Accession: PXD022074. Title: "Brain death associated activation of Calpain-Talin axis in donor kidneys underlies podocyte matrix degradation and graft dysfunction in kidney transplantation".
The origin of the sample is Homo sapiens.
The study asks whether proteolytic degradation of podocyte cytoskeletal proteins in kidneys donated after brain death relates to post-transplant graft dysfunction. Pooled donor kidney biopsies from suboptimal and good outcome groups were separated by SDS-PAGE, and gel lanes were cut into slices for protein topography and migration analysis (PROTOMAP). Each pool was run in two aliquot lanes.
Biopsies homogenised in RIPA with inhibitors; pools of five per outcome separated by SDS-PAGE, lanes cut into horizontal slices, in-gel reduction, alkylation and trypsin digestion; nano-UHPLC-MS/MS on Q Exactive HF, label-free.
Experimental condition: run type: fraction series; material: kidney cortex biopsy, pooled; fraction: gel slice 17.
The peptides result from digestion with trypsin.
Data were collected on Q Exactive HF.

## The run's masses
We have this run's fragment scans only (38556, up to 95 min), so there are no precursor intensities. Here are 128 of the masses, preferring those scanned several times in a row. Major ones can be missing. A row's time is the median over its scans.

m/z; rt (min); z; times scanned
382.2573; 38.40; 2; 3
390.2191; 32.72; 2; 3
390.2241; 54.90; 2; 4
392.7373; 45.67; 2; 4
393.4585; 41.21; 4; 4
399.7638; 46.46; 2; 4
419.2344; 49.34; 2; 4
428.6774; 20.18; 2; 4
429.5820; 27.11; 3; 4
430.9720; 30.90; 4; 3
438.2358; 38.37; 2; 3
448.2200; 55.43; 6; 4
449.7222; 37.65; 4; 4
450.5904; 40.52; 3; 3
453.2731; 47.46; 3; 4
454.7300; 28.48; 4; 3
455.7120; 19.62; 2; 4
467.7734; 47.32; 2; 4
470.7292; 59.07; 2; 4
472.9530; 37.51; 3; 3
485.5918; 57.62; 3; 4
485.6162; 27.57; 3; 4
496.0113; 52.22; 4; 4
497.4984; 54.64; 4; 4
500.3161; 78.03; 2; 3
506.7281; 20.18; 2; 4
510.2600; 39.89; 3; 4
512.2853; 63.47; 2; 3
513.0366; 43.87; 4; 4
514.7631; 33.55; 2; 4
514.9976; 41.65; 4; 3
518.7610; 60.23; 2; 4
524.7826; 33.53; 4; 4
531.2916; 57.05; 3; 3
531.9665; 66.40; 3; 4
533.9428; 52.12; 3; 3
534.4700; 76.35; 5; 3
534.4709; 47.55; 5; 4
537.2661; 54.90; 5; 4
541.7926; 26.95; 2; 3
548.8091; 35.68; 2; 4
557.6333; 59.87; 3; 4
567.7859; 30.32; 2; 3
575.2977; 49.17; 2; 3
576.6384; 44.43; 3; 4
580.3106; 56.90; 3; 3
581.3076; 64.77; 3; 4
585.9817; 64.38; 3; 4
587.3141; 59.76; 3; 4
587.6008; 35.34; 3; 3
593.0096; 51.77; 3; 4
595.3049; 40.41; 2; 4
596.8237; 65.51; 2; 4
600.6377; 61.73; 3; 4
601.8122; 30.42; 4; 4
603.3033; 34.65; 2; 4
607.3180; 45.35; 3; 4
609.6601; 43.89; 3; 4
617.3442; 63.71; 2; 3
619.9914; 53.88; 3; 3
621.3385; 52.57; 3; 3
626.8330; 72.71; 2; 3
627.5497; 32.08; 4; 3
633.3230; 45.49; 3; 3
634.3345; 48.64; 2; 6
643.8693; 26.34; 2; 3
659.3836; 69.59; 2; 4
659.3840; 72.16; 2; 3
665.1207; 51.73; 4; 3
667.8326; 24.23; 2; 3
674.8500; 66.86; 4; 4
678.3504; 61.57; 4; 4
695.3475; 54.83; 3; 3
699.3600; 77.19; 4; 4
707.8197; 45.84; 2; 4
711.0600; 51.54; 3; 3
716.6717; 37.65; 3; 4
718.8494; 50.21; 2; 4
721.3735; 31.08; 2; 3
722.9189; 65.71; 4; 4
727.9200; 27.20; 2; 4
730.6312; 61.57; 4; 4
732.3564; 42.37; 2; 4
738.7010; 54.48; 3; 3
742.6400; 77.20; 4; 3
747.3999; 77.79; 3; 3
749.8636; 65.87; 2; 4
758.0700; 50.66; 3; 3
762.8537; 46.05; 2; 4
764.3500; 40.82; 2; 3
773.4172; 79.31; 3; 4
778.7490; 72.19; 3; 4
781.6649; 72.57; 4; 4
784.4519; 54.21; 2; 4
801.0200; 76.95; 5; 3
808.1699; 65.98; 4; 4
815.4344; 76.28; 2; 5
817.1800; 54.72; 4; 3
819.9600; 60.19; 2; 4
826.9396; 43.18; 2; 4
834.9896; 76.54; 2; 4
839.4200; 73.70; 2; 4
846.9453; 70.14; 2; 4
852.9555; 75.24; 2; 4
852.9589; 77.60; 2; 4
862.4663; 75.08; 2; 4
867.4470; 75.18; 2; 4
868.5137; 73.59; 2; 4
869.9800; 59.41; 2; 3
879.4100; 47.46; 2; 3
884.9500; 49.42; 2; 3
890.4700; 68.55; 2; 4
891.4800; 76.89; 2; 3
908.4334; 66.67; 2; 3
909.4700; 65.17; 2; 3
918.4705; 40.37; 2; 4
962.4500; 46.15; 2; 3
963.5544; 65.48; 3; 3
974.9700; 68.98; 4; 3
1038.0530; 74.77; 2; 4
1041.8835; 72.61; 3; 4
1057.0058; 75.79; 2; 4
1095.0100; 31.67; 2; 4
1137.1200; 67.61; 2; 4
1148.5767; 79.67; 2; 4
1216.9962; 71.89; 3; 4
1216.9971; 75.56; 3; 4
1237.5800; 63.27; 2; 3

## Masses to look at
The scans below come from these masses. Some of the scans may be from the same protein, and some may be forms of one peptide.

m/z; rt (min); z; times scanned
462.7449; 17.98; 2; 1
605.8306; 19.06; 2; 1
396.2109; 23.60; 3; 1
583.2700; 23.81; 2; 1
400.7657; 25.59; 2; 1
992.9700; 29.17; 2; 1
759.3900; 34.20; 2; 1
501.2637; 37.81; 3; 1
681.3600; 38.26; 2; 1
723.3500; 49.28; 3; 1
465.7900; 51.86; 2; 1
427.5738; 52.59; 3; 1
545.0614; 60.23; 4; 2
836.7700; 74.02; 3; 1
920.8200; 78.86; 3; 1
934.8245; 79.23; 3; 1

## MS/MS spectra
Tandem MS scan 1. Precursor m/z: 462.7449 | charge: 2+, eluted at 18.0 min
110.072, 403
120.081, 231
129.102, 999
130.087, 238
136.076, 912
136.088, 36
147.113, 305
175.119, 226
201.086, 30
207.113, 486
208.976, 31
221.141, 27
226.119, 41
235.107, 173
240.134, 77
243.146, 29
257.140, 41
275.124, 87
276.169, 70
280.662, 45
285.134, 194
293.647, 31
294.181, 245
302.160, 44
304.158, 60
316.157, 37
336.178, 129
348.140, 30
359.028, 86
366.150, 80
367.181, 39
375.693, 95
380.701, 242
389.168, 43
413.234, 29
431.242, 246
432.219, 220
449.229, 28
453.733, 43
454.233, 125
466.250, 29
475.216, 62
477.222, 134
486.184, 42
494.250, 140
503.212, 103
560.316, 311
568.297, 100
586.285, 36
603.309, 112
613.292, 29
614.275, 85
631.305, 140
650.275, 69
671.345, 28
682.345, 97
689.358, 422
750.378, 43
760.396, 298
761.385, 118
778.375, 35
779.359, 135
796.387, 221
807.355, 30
Leading candidate: KNNHHFK
Certainty: 0.99
Alternative assignments: none
From: Gamma-glutamyl hydrolase (GGH, Q92820)
Annotated peaks: 110.072 (imm(H)), 120.081 (imm(F)), 129.102 (y1-18), 130.087 (y1-17), 147.113 (y1), 226.119 (b2-17), 243.146 (b2), 276.169 (y2-18), 294.181 (y2), 316.157 (b5^2), 366.150 (internal-NNH), 389.168 (internal-NHH), 431.242 (y3), 453.733 (precursor-18^2), 454.233 (precursor-17^2), 466.250 (a4), 477.222 (b4-17), 494.250 (b4), 503.212 (internal-NNHH), 568.297 (y4), 603.309 (a5), 613.292 (b5-18), 614.275 (b5-17), 631.305 (b5), 682.345 (y5), 750.378 (a6), 778.375 (b6), 779.359 (y6-17), 796.387 (y6)
Apparently also in the isolation window: YAEKQER (2+), giving 175.119 (y1), 235.107 (b2), 432.219 (y3), 560.316 (y4), 689.358 (y5), 760.396 (y6)

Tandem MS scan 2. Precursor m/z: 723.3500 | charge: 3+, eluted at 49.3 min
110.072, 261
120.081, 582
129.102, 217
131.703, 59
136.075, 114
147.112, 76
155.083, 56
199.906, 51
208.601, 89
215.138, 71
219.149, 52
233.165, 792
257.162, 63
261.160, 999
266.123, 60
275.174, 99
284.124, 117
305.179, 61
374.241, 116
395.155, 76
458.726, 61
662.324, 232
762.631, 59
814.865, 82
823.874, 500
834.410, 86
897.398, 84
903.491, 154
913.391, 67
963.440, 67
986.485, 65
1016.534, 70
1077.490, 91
Leading candidate: LFLFPGESAQNEATSYHQK selected as M+1
Certainty: 0.99
Alternative assignments: none
From: Membrane progestin receptor gamma (PAQR5, Q9NXK6)
Annotated peaks: 110.072 (imm(H)), 120.081 (imm(F)), 129.102 (y1-18), 136.075 (imm(Y)), 147.112 (y1), 233.165 (a2), 257.162 (y2-18), 261.160 (b2), 266.123 (internal-HQ), 275.174 (y2), 284.124 (internal-PGE), 374.241 (b3), 662.324 (y5), 814.865 (y15-18^2), 823.874 (y15^2), 834.410 (y7), 897.398 (y16^2), 963.440 (y8), 1077.490 (y9)

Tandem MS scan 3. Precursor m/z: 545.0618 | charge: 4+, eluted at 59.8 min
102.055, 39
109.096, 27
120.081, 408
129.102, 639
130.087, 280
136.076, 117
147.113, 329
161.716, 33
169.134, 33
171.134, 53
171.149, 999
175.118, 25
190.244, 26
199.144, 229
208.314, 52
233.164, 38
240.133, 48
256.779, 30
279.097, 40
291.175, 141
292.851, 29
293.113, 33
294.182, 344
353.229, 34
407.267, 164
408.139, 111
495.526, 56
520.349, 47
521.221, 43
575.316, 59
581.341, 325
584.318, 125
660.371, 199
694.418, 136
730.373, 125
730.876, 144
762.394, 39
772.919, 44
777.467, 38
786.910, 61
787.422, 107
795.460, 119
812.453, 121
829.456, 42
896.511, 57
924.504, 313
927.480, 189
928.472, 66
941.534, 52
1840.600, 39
Leading candidate: VVPVRLDLTEKDYEILFK
Certainty: 0.90
Alternative assignments: none
From: Gamma-glutamyl hydrolase (GGH, Q92820)
Annotated peaks: 102.055 (imm(E)), 120.081 (imm(F)), 129.102 (y1-18), 130.087 (y1-17), 136.076 (imm(Y)), 147.113 (y1), 171.149 (a2), 199.144 (b2), 279.097 (internal-DY), 293.113 (internal-YE), 294.182 (y2), 353.229 (internal-PVR), 407.267 (y3), 408.139 (internal-DYE), 495.526 (y16^4), 520.349 (y4), 521.221 (internal-DYEI), 581.341 (internal-PVRLD), 660.371 (y16^3), 812.453 (y6), 829.456 (b14^2), 927.480 (y7), 941.534 (y15^2)

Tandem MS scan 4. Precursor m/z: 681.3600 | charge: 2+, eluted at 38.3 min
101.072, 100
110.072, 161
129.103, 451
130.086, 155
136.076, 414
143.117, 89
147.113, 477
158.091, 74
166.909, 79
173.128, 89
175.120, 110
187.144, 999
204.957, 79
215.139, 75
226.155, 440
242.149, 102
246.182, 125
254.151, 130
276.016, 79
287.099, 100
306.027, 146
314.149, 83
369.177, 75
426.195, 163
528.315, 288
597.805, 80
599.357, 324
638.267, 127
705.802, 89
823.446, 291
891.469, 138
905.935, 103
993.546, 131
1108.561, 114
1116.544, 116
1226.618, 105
Leading candidate: [+26.0157]-NLDGISHAPNAVK
Certainty: 0.90
Alternative assignments: none
From: Gamma-glutamyl hydrolase (GGH, Q92820)
Annotated peaks: 110.072 (imm(H)), 129.103 (y1-18), 130.086 (y1-17), 147.113 (y1), 226.155 (a2), 246.182 (y2), 254.151 (b2), 369.177 (b3), 426.195 (b4), 528.315 (y5), 599.357 (y6), 823.446 (y8), 993.546 (y10), 1108.561 (y11), 1116.544 (b11)

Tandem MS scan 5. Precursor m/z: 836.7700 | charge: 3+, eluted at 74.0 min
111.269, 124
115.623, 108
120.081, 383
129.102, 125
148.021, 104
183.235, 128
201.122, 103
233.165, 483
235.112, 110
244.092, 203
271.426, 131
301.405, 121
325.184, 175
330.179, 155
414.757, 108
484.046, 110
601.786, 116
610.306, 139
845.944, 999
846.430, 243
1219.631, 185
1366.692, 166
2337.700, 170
Leading candidate: LFSIDQIPQVFHEQGILFGYR selected as M+1
Certainty: 0.35
Alternative assignments: LFSIDQ[+0.9840]IPQVFHEQGILFGYR [0.15]; LFSIDQIPQ[+0.9840]VFHEQGILFGYR [0.05]
The 1 Da shift has two readings: isotope or deamidation.
From: Membrane progestin receptor gamma (PAQR5, Q9NXK6), if the peptide is right
Annotated peaks under the best match: 120.081 (imm(F)), 201.122 (internal-SI), 233.165 (a2), 244.092 (internal-DQ), 330.179 (b3-18), 610.306 (y10^2), 845.944 (y14^2), 1219.631 (y10), 1366.692 (y11)

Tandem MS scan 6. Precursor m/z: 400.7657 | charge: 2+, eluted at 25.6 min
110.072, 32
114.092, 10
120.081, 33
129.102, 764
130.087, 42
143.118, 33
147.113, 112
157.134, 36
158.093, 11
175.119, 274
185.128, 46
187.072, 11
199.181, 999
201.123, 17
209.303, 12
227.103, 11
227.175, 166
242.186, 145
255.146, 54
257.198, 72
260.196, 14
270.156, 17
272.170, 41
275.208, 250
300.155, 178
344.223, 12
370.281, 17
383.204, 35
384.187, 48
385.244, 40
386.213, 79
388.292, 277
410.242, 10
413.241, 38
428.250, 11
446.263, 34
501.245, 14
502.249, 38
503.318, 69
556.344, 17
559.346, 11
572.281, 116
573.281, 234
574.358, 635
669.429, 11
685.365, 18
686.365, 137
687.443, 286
Leading candidate: IIADIKK
Certainty: 0.98
Alternative assignments: none
From: Charged multivesicular body protein 2a (CHMP2A, O43633) (or a close relative)
Annotated peaks: 129.102 (y1-18), 130.087 (y1-17), 147.113 (y1), 157.134 (internal-IA-28), 185.128 (internal-IA), 187.072 (internal-AD), 199.181 (a2), 227.175 (b2), 242.186 (internal-IK), 257.198 (y2-18), 275.208 (y2), 300.155 (internal-IAD), 344.223 (y6^2), 370.281 (y3-18), 385.244 (a4), 388.292 (y3), 413.241 (b4), 428.250 (internal-ADIK), 503.318 (y4), 556.344 (y5-18), 574.358 (y5), 669.429 (y6-18), 687.443 (y6)

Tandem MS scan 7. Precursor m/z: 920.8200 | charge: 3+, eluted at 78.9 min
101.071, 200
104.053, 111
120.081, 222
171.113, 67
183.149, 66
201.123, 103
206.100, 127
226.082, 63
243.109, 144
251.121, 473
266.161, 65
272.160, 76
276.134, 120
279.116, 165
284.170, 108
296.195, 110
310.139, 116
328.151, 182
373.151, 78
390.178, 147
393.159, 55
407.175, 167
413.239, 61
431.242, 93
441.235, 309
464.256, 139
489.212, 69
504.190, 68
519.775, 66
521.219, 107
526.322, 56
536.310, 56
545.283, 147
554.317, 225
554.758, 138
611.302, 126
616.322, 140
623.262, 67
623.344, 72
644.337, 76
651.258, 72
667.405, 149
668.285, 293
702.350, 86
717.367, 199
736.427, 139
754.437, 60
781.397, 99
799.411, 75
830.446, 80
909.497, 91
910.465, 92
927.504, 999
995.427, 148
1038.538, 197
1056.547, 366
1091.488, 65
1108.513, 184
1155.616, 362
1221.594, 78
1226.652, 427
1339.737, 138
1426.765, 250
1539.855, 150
Leading candidate: MFQNFPTELLLSLAVEPLTANFHK
Certainty: 0.99
Alternative assignments: none
From: Gamma-glutamyl hydrolase (GGH, Q92820)
Annotated peaks: 101.071 (imm(Q)), 104.053 (imm(M)), 120.081 (imm(F)), 171.113 (internal-AV), 201.123 (internal-LS), 243.109 (internal-QN), 251.121 (a2), 266.161 (y2-18), 272.160 (internal-SLA), 276.134 (internal-FQ), 279.116 (b2), 284.170 (y2), 310.139 (internal-PTE-18), 328.151 (internal-PTE), 390.178 (internal-FQN), 407.175 (b3), 413.239 (internal-LAVE), 431.242 (y3), 441.235 (internal-PTEL), 464.256 (y8^2), 504.190 (b4-17), 519.775 (y9-18^2), 521.219 (b4), 545.283 (y4), 554.317 (internal-PTELL), 616.322 (y5), 644.337 (internal-PLTANF), 651.258 (b5-17), 667.405 (internal-PTELLL), 668.285 (b5), 717.367 (y6), 830.446 (y7), 909.497 (y8-18), 927.504 (y8), 995.427 (b8), 1038.538 (y9-18), 1056.547 (y9), 1091.488 (b9-17), 1108.513 (b9), 1155.616 (y10), 1221.594 (b10), 1226.652 (y11), 1339.737 (y12), 1426.765 (y13), 1539.855 (y14)

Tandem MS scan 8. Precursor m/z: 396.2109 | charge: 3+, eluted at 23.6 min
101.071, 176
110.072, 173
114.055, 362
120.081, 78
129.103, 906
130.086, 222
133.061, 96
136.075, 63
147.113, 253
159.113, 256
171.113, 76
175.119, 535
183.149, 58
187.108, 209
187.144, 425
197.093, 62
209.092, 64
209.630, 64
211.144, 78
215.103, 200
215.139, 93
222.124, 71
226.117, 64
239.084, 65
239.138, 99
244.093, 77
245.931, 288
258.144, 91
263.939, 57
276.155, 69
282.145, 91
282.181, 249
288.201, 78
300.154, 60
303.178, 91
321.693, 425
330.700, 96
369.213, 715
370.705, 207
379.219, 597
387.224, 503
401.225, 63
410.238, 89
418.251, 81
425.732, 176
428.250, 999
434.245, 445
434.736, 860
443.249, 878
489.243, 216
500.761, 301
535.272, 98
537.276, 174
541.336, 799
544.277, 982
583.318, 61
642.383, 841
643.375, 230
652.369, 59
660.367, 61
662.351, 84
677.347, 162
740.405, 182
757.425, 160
Leading candidate: VSDQPLESRR
Certainty: 0.99
Alternative assignments: none
From: Peroxisomal bifunctional enzyme (EHHADH, Q08426)
Annotated peaks: 101.071 (imm(Q)), 159.113 (a2), 175.119 (y1), 187.108 (b2), 209.630 (y3^2), 370.705 (y6-17^2), 379.219 (y6^2), 401.225 (y3-17), 418.251 (y3), 434.245 (y7-18^2), 434.736 (y7-17^2), 443.249 (y7^2), 500.761 (y8^2), 535.272 (y9-18^2), 544.277 (y9^2), 583.318 (internal-PLESR), 740.405 (y6-17), 757.425 (y6)

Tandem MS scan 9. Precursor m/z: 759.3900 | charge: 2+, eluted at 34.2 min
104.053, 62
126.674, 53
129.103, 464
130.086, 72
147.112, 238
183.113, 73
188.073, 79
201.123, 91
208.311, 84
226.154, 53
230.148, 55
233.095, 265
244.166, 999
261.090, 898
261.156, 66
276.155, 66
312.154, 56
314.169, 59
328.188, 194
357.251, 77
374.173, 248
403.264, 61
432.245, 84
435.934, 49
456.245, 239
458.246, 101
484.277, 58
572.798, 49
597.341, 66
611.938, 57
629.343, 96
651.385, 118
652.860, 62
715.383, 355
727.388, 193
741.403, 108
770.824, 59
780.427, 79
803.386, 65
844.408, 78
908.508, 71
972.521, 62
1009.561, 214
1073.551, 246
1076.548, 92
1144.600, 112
Leading candidate: MEIATKEPM[+15.9949]NPIK
Certainty: 0.95
Alternative assignments: none
From: Inorganic pyrophosphatase 2, mitochondrial (PPA2, Q9H2U2)
Annotated peaks: 104.053 (imm(M)), 129.103 (y1-18), 130.086 (y1-17), 147.112 (y1), 230.148 (internal-TK), 233.095 (a2), 261.090 (b2), 314.169 (internal-EIA), 357.251 (y3), 374.173 (b3), 456.245 (internal-TKEP), 572.798 (y10^2), 597.341 (y11-64^2), 629.343 (y11^2), 715.383 (y6), 727.388 (precursor-64^2), 780.427 (y7-64), 803.386 (b7), 844.408 (y7), 972.521 (y8), 1009.561 (y9-64), 1073.551 (y9), 1144.600 (y10)

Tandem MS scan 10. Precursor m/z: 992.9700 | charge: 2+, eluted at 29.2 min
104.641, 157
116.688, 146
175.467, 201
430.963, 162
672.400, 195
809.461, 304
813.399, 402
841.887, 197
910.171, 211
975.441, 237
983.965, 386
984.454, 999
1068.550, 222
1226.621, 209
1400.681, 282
Leading candidate: QSSGPGASSGTSGDHGELVVR
Certainty: 0.90
Alternative assignments: none
From: a variant or close relative of Elongation factor 1-delta (EEF1D, P29692)
Annotated peaks: 672.400 (y6), 809.461 (y7), 813.399 (y17^2), 983.965 (precursor-18^2), 984.454 (precursor-17^2), 1068.550 (y10), 1226.621 (y12), 1400.681 (y14)

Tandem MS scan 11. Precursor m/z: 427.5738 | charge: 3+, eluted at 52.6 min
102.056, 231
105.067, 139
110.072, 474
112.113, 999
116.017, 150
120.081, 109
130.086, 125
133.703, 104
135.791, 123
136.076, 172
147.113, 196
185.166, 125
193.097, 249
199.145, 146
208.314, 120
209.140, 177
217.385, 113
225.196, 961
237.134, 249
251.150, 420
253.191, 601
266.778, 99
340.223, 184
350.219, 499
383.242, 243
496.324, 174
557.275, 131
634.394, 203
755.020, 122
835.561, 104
Leading candidate: [+26.0157]-ILSC[+57.0215]GEVIHVK
Certainty: 0.85
Alternative assignments: none
From: Inorganic pyrophosphatase 2, mitochondrial (PPA2, Q9H2U2)
Annotated peaks: 102.056 (imm(E)), 110.072 (imm(H)), 112.113 (a1), 130.086 (y1-17), 147.113 (y1), 209.140 (internal-HV-28), 225.196 (a2), 237.134 (internal-HV), 251.150 (internal-IH), 253.191 (b2), 340.223 (b3), 350.219 (internal-VIH), 383.242 (y3), 496.324 (y4), 557.275 (b5)

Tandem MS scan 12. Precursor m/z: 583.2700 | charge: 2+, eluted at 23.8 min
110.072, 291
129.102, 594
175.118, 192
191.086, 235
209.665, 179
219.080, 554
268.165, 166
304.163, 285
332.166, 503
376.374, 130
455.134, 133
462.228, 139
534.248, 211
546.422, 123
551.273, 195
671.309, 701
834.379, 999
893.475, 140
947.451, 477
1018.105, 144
Leading candidate: M[+15.9949]ALYHTEER
Certainty: 0.99
Alternative assignments: none
From: Inorganic pyrophosphatase 2, mitochondrial (PPA2, Q9H2U2)
Annotated peaks: 110.072 (imm(H)), 175.118 (y1), 191.086 (a2), 219.080 (b2), 268.165 (b3-64), 304.163 (y2), 332.166 (b3), 534.248 (y4), 551.273 (precursor-64^2), 671.309 (y5), 834.379 (y6), 947.451 (y7)

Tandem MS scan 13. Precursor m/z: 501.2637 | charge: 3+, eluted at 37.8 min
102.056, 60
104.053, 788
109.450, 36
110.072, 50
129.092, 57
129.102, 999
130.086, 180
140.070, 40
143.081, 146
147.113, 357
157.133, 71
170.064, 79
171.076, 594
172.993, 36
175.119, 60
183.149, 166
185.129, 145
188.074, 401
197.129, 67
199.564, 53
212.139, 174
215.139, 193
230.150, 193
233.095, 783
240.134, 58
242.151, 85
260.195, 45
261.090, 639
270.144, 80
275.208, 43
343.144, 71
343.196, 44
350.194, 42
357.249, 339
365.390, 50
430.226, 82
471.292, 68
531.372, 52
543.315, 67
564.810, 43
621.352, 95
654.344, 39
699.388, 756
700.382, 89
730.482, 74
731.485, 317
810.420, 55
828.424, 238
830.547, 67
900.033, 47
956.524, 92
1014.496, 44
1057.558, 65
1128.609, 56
Against scan 9, this peptide measures about 16.00 Da lighter. Shared peaks include that scan's b2, y1 and y3. Moved by the same mass: that scan's y6 to 699.388, y7 to 828.424, y8 to 956.524, y9 to 1057.558, y10 to 1128.609.
Leading candidate: MEIATKEPMNPIK
Certainty: 0.99
Alternative assignments: none
From: Inorganic pyrophosphatase 2, mitochondrial (PPA2, Q9H2U2)
Annotated peaks: 102.056 (imm(E)), 104.053 (imm(M)), 129.102 (y1-18), 130.086 (y1-17), 147.113 (y1), 157.133 (internal-IA-28), 185.129 (internal-IA), 212.139 (internal-TK-18), 230.150 (internal-TK), 233.095 (a2), 260.195 (y2), 261.090 (b2), 343.144 (internal-PMN), 350.194 (y6^2), 357.249 (y3), 471.292 (y4), 564.810 (y10^2), 621.352 (y11^2), 699.388 (y6), 810.420 (y7-18), 828.424 (y7), 956.524 (y8), 1057.558 (y9), 1128.609 (y10)

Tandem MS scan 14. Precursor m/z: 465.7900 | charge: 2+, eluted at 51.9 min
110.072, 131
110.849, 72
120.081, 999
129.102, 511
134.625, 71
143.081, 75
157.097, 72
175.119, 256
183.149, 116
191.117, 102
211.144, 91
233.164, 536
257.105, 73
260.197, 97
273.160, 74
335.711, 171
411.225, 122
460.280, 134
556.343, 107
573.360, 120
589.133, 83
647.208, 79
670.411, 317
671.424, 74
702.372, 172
Leading candidate: unknown

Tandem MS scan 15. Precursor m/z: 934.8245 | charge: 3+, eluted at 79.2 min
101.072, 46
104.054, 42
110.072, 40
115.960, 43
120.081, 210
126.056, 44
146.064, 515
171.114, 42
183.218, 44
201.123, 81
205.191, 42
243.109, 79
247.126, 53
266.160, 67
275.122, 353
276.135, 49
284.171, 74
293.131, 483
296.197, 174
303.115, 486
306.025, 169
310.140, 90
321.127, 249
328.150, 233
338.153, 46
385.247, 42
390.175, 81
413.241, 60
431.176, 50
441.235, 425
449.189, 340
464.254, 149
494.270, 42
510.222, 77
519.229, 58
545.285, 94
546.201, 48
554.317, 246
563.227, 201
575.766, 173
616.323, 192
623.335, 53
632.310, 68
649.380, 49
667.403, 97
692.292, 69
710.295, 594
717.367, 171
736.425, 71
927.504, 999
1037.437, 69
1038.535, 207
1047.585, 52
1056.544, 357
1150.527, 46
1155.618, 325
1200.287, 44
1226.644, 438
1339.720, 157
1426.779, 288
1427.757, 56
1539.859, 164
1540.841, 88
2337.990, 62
Against scan 7, this peptide measures about 42.01 Da heavier. Shared peaks include scan 7's y8, y8^2, y9, y10, y11, y12, y13 and y14. Shifted by that mass: scan 7's b2 to 321.127, b3 to 449.189, b4 to 563.227, b5 to 710.295, b8 to 1037.437.
Leading candidate: [+26.0157]-M[+15.9949]FQNFPTELLLSLAVEPLTANFHK
Certainty: 0.80
Alternative assignments: none
From: Gamma-glutamyl hydrolase (GGH, Q92820), if the peptide is right
Annotated peaks: 101.072 (imm(Q)), 104.054 (imm(M)), 110.072 (imm(H)), 120.081 (imm(F)), 146.064 (a1), 171.114 (internal-AV), 201.123 (internal-LS), 243.109 (internal-QN), 266.160 (y2-18), 276.135 (internal-FQ), 284.171 (y2), 293.131 (a2), 303.115 (b2-18), 310.140 (internal-PTE-18), 321.127 (b2), 328.150 (internal-PTE), 385.247 (internal-LSLA), 390.175 (internal-FQN), 413.241 (internal-LAVE), 431.176 (b3-18), 441.235 (internal-PTEL), 449.189 (b3), 464.254 (y8^2), 545.285 (y4), 546.201 (b4-17), 554.317 (internal-PTELL), 563.227 (b4), 616.323 (y5), 667.403 (internal-PTELLL), 692.292 (b5-18), 710.295 (b5), 717.367 (y6), 927.504 (y8), 1037.437 (b8), 1038.535 (y9-18), 1056.544 (y9), 1150.527 (b9), 1155.618 (y10), 1226.644 (y11), 1339.720 (y12), 1426.779 (y13), 1539.859 (y14)

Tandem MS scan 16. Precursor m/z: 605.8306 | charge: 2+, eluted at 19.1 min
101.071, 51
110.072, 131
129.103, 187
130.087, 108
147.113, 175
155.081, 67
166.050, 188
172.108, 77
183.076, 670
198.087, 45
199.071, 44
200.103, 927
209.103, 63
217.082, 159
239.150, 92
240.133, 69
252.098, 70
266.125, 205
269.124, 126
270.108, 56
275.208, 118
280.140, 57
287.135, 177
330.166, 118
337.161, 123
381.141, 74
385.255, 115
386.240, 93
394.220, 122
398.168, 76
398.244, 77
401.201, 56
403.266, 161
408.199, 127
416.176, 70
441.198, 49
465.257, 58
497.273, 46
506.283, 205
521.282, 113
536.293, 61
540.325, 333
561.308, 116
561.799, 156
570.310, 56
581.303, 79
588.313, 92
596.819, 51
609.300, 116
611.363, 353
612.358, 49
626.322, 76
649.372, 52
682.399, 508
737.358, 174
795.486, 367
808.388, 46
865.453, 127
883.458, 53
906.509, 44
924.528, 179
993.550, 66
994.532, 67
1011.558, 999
Leading candidate: AQSELAAHQKK
Certainty: 0.99
Alternative assignments: none
From: Proteasome subunit alpha type-1 (PSMA1, P25786)
Annotated peaks: 101.071 (imm(Q)), 110.072 (imm(H)), 129.103 (y1-18), 130.087 (y1-17), 147.113 (y1), 172.108 (a2), 183.076 (b2-17), 199.071 (internal-SE-18), 200.103 (b2), 209.103 (internal-AH), 217.082 (internal-SE), 266.125 (internal-HQ), 269.124 (b3-18), 270.108 (b3-17), 275.208 (y2), 280.140 (internal-AAH), 287.135 (b3), 330.166 (internal-SEL), 337.161 (internal-AHQ), 385.255 (y3-18), 386.240 (y3-17), 394.220 (internal-HQK), 398.168 (b4-18), 398.244 (y7^2), 401.201 (internal-SELA), 403.266 (y3), 408.199 (internal-AAHQ), 416.176 (b4), 465.257 (internal-AHQK), 497.273 (y9-18^2), 506.283 (y9^2), 540.325 (y4), 561.308 (y10-18^2), 561.799 (y10-17^2), 570.310 (y10^2), 596.819 (precursor-18^2), 611.363 (y5), 682.399 (y6), 795.486 (y7), 808.388 (b8), 906.509 (y8-18), 924.528 (y8), 993.550 (y9-18), 994.532 (y9-17), 1011.558 (y9)

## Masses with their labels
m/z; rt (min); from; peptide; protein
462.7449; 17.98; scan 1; KNNHHFK; GGH
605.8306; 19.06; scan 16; AQSELAAHQKK; PSMA1
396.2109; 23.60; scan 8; VSDQPLESRR; EHHADH
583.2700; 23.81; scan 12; M[+15.9949]ALYHTEER; PPA2
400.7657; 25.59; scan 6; IIADIKK; CHMP2A (or a close relative)
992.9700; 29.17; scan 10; QSSGPGASSGTSGDHGELVVR; a variant or close relative of EEF1D
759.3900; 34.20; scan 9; MEIATKEPM[+15.9949]NPIK; PPA2
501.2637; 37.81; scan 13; MEIATKEPMNPIK; PPA2
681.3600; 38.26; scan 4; [+26.0157]-NLDGISHAPNAVK; GGH
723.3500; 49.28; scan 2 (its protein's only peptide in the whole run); LFLFPGESAQNEATSYHQK selected as M+1; PAQR5 (rests on one peptide)
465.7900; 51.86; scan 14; unknown; -
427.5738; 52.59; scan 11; [+26.0157]-ILSC[+57.0215]GEVIHVK; PPA2
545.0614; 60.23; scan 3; VVPVRLDLTEKDYEILFK; GGH
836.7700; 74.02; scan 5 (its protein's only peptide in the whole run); LFSIDQIPQVFHEQGILFGYR selected as M+1 (only a guess); PAQR5, if the peptide is right (rests on one peptide)
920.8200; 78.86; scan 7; MFQNFPTELLLSLAVEPLTANFHK; GGH
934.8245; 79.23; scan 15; [+26.0157]-M[+15.9949]FQNFPTELLLSLAVEPLTANFHK (uncertain); GGH, if the peptide is right

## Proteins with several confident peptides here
- Scans 1, 3, 4 and 7: 4 peptides of Gamma-glutamyl hydrolase (GGH, Q92820). These scans cover residues 71-88, 173-196, 254-266 and 281-287 of its 318 residues. Scan 15 may belong here too.
- Scans 9, 11, 12 and 13: 3 peptides of Inorganic pyrophosphatase 2, mitochondrial (PPA2, Q9H2U2). These scans cover residues 32-40, 106-118 and 177-187 of its 334 residues.